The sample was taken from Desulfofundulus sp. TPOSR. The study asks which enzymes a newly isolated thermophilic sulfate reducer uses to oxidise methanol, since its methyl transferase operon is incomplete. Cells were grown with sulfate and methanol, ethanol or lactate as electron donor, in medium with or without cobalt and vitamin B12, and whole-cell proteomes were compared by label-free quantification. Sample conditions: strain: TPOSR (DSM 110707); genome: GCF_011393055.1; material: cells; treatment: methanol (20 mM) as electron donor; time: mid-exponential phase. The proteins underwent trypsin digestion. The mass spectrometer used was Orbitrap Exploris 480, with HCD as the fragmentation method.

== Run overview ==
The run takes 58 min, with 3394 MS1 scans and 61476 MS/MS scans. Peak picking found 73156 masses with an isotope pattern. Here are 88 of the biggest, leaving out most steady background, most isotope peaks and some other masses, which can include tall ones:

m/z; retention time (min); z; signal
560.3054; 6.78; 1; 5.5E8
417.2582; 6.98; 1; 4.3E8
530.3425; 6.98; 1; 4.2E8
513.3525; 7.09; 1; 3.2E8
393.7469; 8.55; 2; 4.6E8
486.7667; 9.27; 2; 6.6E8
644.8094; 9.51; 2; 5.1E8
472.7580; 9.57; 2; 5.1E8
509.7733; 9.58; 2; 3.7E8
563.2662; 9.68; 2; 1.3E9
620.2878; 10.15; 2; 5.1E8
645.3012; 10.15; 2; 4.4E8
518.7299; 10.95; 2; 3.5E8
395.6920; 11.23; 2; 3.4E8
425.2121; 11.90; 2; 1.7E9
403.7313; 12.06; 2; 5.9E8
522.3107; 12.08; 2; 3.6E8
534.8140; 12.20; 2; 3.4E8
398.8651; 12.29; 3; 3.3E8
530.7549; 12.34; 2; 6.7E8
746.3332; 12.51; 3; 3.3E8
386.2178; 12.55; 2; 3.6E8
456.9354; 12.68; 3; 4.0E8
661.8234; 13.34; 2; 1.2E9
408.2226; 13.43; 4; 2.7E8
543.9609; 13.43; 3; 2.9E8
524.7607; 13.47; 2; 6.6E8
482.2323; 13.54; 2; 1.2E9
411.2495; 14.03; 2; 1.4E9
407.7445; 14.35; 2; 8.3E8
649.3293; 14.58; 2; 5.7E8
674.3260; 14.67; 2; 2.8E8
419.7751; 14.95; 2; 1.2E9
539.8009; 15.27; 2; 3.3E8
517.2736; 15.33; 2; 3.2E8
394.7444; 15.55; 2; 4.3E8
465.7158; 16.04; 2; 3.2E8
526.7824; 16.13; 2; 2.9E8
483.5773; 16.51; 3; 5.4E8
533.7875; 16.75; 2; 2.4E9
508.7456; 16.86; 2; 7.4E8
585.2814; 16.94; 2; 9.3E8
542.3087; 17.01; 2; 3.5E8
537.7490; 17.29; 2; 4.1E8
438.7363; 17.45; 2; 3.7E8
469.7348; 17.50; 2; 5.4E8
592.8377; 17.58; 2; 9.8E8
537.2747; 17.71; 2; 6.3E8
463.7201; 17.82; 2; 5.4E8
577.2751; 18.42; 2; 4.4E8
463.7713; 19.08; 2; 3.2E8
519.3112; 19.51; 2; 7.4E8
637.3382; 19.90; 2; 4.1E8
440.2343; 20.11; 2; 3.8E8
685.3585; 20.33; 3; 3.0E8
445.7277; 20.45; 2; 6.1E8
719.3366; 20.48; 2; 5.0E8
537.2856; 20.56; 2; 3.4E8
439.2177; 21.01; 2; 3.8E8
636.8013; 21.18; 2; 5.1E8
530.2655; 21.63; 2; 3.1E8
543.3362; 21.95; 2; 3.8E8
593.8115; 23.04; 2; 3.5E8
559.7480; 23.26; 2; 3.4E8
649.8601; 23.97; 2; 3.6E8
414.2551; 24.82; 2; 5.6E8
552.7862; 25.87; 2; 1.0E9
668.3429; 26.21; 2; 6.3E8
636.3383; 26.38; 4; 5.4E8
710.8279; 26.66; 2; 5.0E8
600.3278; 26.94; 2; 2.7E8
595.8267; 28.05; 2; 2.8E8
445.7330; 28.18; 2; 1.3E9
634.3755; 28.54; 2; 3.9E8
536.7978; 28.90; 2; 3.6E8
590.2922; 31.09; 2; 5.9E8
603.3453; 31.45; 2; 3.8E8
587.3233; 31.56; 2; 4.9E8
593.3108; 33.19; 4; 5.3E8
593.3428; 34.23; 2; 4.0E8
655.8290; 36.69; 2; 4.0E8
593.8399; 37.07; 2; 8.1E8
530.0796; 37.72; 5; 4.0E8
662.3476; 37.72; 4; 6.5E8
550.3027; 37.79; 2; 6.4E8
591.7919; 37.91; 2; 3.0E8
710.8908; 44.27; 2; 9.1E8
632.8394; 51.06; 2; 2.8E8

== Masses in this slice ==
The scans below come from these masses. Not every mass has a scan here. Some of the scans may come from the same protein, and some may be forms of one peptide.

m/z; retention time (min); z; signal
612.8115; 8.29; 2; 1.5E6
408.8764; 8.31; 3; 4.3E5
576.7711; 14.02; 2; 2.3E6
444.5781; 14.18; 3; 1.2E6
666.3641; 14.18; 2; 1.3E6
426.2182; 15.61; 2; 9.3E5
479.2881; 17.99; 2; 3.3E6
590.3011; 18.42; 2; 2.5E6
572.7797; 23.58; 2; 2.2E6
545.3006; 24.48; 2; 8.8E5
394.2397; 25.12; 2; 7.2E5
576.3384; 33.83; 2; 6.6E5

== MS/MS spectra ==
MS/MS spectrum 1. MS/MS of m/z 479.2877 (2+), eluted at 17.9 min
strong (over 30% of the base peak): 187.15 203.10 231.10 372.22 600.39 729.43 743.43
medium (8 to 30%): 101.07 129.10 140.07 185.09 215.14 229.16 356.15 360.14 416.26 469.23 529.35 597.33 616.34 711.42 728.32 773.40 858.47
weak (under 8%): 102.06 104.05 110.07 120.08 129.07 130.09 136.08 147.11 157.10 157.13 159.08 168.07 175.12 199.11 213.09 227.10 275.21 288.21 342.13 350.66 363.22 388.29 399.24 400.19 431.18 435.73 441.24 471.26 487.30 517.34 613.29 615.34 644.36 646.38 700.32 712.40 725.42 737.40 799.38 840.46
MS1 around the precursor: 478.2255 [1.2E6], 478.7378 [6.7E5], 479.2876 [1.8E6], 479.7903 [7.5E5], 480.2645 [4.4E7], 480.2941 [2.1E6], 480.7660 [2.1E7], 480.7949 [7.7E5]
Identified fragments: 147.11 [y1+ +K]; 275.21 [y2+ +K]; 388.29 [y3+ +L]; 517.34 [y4+ +E]; 646.38 [y5+ +E]; 743.43 [y6+ +P]; 372.22 [y6++]; 215.14 [b2+ +TI]; 441.24 [b4+ +PE]; 129.10 [y1-H2O+]; 130.09 [y1-NH3+]; 725.42 [y6-H2O+]; 363.22 [y6-H2O++]; 187.15 [a2+]; 356.15 [int. PEE]; 469.23 [int. IPEE]; 597.33 [int. PEELK]; 102.06 [imm(E)]
Putative IDs: {"TIPEELKK": "confident"}
Protein: Putative ABC transport system substrate-binding protein (SAMN02745219_02680, A0A1M6JRJ3, Desulfofundulus thermosubterraneus)

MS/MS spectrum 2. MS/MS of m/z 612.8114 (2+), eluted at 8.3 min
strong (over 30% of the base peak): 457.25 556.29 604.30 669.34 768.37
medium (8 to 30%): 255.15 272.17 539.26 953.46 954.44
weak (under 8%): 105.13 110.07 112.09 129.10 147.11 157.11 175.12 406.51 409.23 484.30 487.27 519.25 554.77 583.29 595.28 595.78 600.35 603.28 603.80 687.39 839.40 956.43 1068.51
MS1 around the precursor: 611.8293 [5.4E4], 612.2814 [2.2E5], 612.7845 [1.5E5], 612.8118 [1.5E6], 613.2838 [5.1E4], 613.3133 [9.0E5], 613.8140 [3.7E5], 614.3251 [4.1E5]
Identified fragments: 175.12 [y1+ +R]; 272.17 [y2+ +P]; 457.25 [y4+ +AN]; 669.34 [y6+ +PD]; 1068.51 [y11+]; 556.29 [b6+]; 768.37 [b8+ +PD]; 839.40 [b9+ +A]; 953.46 [b10+ +N]; 157.11 [y1-H2O+]; 255.15 [y2-NH3+]; 539.26 [b6-NH3+]; 604.30 [p-NH3++]; 112.09 [imm(R-NH3)]
Putative IDs: {"RLGGGDPDANPR": "confident"}
Protein: Probable transcriptional regulatory protein SAMN02745219_01919 (SAMN02745219_01919, A0A1M6H737, Desulfofundulus thermosubterraneus)

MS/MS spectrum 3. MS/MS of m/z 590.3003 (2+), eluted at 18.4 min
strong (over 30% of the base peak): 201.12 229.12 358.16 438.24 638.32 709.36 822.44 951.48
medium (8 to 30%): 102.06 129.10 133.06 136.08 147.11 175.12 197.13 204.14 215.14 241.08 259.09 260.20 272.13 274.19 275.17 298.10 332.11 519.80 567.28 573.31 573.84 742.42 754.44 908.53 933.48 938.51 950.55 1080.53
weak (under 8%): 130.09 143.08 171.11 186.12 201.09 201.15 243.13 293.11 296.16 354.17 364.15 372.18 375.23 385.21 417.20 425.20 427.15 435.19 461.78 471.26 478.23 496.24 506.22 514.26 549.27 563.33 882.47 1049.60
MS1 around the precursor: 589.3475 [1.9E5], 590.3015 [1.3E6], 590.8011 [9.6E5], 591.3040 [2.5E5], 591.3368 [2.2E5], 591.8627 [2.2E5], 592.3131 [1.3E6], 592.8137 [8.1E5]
Identified fragments: 147.11 [y1+ +K]; 204.14 [y2+ +G]; 275.17 [y3+ +A]; 438.24 [y4+ +Y]; 567.28 [y5+ +E]; 638.32 [y6+ +A]; 709.36 [y7+ +A]; 822.44 [y8+ +I]; 951.48 [y9+ +E]; 1080.53 [y10+ +E]; 229.12 [b2+ +VE]; 358.16 [b3+ +E]; 129.10 [y1-H2O+]; 130.09 [y1-NH3+]; 186.12 [y2-H2O+]; 549.27 [y5-H2O+]; 201.12 [a2+]; 143.08 [int. AA]; 201.09 [int. AE]; 215.14 [int. EI-CO]; 241.08 [int. EE-H2O]; 243.13 [int. EI]; 259.09 [int. EE]; 272.13 [int. AAE]; 293.11 [int. EY]; 354.17 [int. EEI-H2O]; 364.15 [int. AEY]; 372.18 [int. EEI]; 385.21 [int. EIAA]; 435.19 [int. AAEY]; 102.06 [imm(E)]; 136.08 [imm(Y)]
Putative IDs: {"VEEIAAEYAGK": "confident"}
Protein: Thioredoxin (SAMN02745219_02295, A0A1M6IDZ2, Desulfofundulus thermosubterraneus)

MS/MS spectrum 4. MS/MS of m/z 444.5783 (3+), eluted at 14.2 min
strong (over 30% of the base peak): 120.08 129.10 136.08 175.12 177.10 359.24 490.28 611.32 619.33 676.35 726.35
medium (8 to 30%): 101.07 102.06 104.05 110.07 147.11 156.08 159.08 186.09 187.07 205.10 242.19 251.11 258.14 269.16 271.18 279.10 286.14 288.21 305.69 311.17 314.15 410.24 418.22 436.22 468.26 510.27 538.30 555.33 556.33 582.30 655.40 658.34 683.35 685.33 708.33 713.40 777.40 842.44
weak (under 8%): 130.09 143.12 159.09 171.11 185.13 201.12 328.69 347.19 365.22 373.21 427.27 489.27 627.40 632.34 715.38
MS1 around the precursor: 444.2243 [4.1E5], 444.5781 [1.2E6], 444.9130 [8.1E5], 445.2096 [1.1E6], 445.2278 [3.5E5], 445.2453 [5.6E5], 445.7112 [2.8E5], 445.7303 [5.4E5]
Identified fragments: 175.12 [y1+ +R]; 288.21 [y2+ +L]; 359.24 [y3+ +A]; 490.28 [y4+ +M]; 619.33 [y5+ +E]; 676.35 [y6+ +G]; 777.40 [y7+ +T]; 242.19 [b2+ +KL]; 555.33 [b5+ +GQQ]; 328.69 [b6++ +T]; 713.40 [b7+ +G]; 842.44 [b8+ +E]; 271.18 [y2-NH3+]; 658.34 [y6-H2O+]; 410.24 [b4-NH3+]; 538.30 [b5-NH3+]; 269.16 [b5-H2O++]; 314.15 [int. GQQ]; 101.07 [imm(Q)]; 102.06 [imm(E)]; 104.05 [imm(M)]
Putative IDs: {"KLGQQTGEMALR": "confident"}
Protein: Putative ABC transport system substrate-binding protein (SAMN02745219_02680, A0A1M6JRJ3, Desulfofundulus thermosubterraneus)

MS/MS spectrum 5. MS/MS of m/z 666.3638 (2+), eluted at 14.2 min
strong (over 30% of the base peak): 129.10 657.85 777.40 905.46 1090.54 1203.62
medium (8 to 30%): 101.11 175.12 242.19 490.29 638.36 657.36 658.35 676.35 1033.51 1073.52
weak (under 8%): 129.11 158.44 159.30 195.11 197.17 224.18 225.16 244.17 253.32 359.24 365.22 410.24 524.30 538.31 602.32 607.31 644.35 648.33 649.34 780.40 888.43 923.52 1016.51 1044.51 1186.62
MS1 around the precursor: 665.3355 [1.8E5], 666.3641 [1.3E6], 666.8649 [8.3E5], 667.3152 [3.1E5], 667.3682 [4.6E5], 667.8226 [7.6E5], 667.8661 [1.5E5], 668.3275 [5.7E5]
Same neutral mass as scan 4, in a different charge state and at about the same time. The peaks in common include scan 4's b2+, y1+, y3+, y4+, y6+ and y7+.
Identified fragments: 175.12 [y1+ +R]; 359.24 [y3+ +AL]; 490.29 [y4+ +M]; 676.35 [y6+ +GE]; 777.40 [y7+ +T]; 905.46 [y8+ +Q]; 1033.51 [y9+ +Q]; 1090.54 [y10+ +G]; 1203.62 [y11+ +L]; 602.32 [y11++]; 242.19 [b2+ +KL]; 1044.51 [b10+]; 658.35 [y6-H2O+]; 888.43 [y8-NH3+]; 1073.52 [y10-NH3+]; 224.18 [b2-H2O+]; 225.16 [b2-NH3+]; 410.24 [b4-NH3+]; 538.31 [b5-NH3+]; 638.36 [b6-H2O+]; 101.11 [a1+]; 657.36 [p-H2O++]; 657.85 [p-NH3++]; 129.11 [imm(R)]
Putative IDs: {"KLGQQTGEMALR": "confident"}
Protein: Putative ABC transport system substrate-binding protein (SAMN02745219_02680, A0A1M6JRJ3, Desulfofundulus thermosubterraneus)

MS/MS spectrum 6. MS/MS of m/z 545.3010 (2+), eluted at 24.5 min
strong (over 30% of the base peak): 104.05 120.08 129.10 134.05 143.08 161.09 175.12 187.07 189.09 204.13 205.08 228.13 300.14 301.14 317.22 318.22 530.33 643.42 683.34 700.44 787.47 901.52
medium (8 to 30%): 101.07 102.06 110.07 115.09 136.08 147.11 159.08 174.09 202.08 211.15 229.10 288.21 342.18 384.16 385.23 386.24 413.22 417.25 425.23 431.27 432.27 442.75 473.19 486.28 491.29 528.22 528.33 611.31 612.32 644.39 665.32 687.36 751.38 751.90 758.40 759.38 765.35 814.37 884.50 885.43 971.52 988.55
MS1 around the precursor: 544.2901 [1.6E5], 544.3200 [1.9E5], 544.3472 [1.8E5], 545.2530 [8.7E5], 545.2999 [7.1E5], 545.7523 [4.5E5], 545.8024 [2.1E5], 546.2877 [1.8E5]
Identified fragments: 175.12 [y1+ +R]; 288.21 [y2+ +L]; 417.25 [y3+ +E]; 530.33 [y4+ +L]; 643.42 [y5+ +L]; 700.44 [y6+ +G]; 787.47 [y7+ +S]; 901.52 [y8+ +N]; 988.55 [y9+ +S]; 189.09 [b2+ +TS]; 884.50 [y8-NH3+]; 442.75 [y8-NH3++]; 971.52 [y9-NH3+]; 161.09 [a2+]; 102.06 [imm(E)]
Putative IDs: {"TSNSGLLELR": "confident"}
Protein: Aminotransferase (SAMN02745219_02827, A0A1M6KAC3, Desulfofundulus thermosubterraneus)

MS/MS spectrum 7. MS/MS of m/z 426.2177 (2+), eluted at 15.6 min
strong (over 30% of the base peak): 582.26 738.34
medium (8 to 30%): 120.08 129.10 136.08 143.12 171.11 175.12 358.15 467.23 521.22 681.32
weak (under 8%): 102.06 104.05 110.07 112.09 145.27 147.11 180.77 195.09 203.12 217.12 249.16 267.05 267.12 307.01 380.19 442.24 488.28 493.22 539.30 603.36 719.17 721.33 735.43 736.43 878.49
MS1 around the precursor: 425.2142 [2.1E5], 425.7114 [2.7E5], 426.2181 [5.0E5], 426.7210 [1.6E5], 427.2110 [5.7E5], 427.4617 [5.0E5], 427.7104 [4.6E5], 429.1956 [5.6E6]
Identified fragments: 175.12 [y1+ +R]; 467.23 [y3+ +YE]; 582.26 [y4+ +D]; 681.32 [y5+ +V]; 738.34 [y6+ +G]; 171.11 [b2+ +LG]; 143.12 [a2+]; 102.06 [imm(E)]; 112.09 [imm(R-NH3)]; 136.08 [imm(Y)]
Putative IDs: {"LGVDYER": "confident"}
Protein: Formyl-CoA transferase (SAMN02745219_00005, A0A1M6A4X7, Desulfofundulus thermosubterraneus)

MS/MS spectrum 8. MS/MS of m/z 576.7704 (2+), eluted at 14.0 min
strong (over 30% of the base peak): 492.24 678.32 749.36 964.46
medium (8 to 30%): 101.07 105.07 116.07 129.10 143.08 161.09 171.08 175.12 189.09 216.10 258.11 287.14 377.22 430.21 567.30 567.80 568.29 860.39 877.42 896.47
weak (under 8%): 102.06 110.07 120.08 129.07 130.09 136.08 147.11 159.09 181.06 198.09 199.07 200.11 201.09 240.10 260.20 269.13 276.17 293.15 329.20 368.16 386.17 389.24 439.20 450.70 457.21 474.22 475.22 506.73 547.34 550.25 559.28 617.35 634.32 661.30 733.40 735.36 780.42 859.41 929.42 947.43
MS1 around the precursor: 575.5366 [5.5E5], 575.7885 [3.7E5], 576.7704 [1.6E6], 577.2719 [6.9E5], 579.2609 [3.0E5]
Identified fragments: 175.12 [y1+ +R]; 276.17 [y2+ +T]; 377.22 [y3+ +T]; 492.24 [y4+ +D]; 678.32 [y5+ +W]; 749.36 [y6+ +A]; 877.42 [y7+ +Q]; 964.46 [y8+ +S]; 189.09 [b2+ +ST]; 475.22 [b5+ +SQA]; 661.30 [b6+ +W]; 859.41 [y7-H2O+]; 860.39 [y7-NH3+]; 430.21 [y7-H2O++]; 947.43 [y8-NH3+]; 474.22 [y8-NH3++]; 171.08 [b2-H2O+]; 258.11 [b3-H2O+]; 386.17 [b4-H2O+]; 457.21 [b5-H2O+]; 161.09 [a2+]; 198.09 [int. SQ-H2O]; 200.11 [int. QA]; 216.10 [int. SQ]; 269.13 [int. SQA-H2O]; 287.14 [int. SQA]; 101.07 [imm(Q)]; 159.09 [imm(W)]
Putative IDs: {"STSQAWDTTR": "confident"}
Protein: Uncharacterized protein YrrD, contains PRC-barrel domain (SAMN02745219_00764, A0A1M6CUK1, Desulfofundulus thermosubterraneus)

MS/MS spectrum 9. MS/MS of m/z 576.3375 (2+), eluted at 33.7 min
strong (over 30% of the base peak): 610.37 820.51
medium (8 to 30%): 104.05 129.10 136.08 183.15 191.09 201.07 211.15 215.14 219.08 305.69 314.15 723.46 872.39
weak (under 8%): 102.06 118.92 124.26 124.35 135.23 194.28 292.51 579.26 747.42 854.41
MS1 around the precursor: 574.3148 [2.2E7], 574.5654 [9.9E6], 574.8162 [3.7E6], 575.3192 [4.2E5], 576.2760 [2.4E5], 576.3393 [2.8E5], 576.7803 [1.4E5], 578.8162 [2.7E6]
Identified fragments: 610.37 [y6+]; 305.69 [y6++]; 723.46 [y7+ +I]; 820.51 [y8+ +P]; 219.08 [b2+ +MS]; 201.07 [b2-H2O+]; 314.15 [b3-H2O+]; 191.09 [a2+]; 183.15 [int. IP-CO]; 211.15 [int. IP]; 104.05 [imm(M)]
Putative IDs: {"MSIPIPGLRPA": "fairly confident"}
Protein: HepT-like domain-containing protein (SAMN02745219_00737, A0A1M6CRM8, Desulfofundulus thermosubterraneus)

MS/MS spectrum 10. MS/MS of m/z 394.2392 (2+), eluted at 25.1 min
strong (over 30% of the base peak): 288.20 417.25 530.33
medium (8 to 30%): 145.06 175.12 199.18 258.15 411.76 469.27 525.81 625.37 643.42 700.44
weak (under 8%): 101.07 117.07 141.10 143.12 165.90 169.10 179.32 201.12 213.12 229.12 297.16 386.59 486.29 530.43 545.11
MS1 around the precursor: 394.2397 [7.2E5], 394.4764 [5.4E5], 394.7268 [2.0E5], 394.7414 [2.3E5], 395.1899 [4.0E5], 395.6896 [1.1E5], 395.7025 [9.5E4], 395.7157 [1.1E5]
Against scan 6, this peptide measures about 302.12 Da lighter. The peaks in common include scan 6's y1+, y2+, y3+, y4+, y5+ and y6+.
Identified fragments: 175.12 [y1+ +R]; 288.20 [y2+ +L]; 417.25 [y3+ +E]; 530.33 [y4+ +L]; 643.42 [y5+ +L]; 700.44 [y6+ +G]; 145.06 [b2+ +SG]; 258.15 [b3+ +L]; 117.07 [a2+]
Putative IDs: {"SGLLELR": "confident"}
Protein: Aminotransferase (SAMN02745219_02827, A0A1M6KAC3, Desulfofundulus thermosubterraneus)

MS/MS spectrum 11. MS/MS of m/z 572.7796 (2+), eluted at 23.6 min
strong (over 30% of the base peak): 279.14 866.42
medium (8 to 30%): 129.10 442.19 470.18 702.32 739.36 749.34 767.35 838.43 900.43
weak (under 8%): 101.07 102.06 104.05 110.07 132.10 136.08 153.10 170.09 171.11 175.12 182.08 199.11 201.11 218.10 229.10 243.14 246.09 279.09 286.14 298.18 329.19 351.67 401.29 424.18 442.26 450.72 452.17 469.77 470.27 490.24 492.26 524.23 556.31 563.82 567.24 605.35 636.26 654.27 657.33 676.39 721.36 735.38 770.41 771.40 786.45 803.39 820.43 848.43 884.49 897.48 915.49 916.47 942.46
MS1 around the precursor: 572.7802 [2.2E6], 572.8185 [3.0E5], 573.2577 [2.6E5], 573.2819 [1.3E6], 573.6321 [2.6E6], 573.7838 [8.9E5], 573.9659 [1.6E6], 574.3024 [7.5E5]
Identified fragments: 182.08 [y1+ +Y]; 279.14 [y2+ +P]; 470.18 [b5+]; 567.24 [b6+ +P]; 654.27 [b7+ +S]; 767.35 [b8+ +I]; 866.42 [b9+ +V]; 452.17 [b5-H2O+]; 636.26 [b7-H2O+]; 749.34 [b8-H2O+]; 442.19 [a5+]; 739.36 [a8+]; 838.43 [a9+]; 298.18 [int. PSI]; 104.05 [imm(M)]; 110.07 [imm(H)]; 136.08 [imm(Y)]
Putative IDs: {"MGSGHPSIVPY": "confident"}
Protein: Formyl-CoA transferase (SAMN02745219_00005, A0A1M6A4X7, Desulfofundulus thermosubterraneus)

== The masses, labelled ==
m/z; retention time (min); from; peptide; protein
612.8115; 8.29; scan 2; RLGGGDPDANPR; Probable transcriptional regulatory protein SAMN02745219_01919 (A0A1M6H737)
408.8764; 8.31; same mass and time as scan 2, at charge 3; RLGGGDPDANPR; Probable transcriptional regulatory protein SAMN02745219_01919 (A0A1M6H737)
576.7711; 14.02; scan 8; STSQAWDTTR; Uncharacterized protein YrrD, contains PRC-barrel domain (A0A1M6CUK1)
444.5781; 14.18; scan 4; KLGQQTGEMALR; Putative ABC transport system substrate-binding protein (A0A1M6JRJ3)
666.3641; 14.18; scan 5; KLGQQTGEMALR; Putative ABC transport system substrate-binding protein (A0A1M6JRJ3)
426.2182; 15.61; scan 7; LGVDYER; Formyl-CoA transferase (A0A1M6A4X7)
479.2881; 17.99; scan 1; TIPEELKK; Putative ABC transport system substrate-binding protein (A0A1M6JRJ3)
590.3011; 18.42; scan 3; VEEIAAEYAGK; Thioredoxin (A0A1M6IDZ2)
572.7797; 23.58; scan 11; MGSGHPSIVPY; Formyl-CoA transferase (A0A1M6A4X7)
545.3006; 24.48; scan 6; TSNSGLLELR; Aminotransferase (A0A1M6KAC3)
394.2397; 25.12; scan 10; SGLLELR; Aminotransferase (A0A1M6KAC3)
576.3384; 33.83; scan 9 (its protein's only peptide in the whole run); MSIPIPGLRPA; HepT-like domain-containing protein (A0A1M6CRM8) (rests on one peptide)

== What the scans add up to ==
- Scans 1, 4 and 5: 2 peptides of Putative ABC transport system substrate-binding protein (SAMN02745219_02680, A0A1M6JRJ3, Desulfofundulus thermosubterraneus). These scans cover residues 272-283 and 316-323 of its 330 residues.
- Scans 6 and 10: 2 peptides of Aminotransferase (SAMN02745219_02827, A0A1M6KAC3, Desulfofundulus thermosubterraneus). These scans cover residues 66-75 of its 418 residues.
- Scans 7 and 11: 2 peptides of Formyl-CoA transferase (SAMN02745219_00005, A0A1M6A4X7, Desulfofundulus thermosubterraneus). These scans cover residues 111-117 and 231-241 of its 400 residues.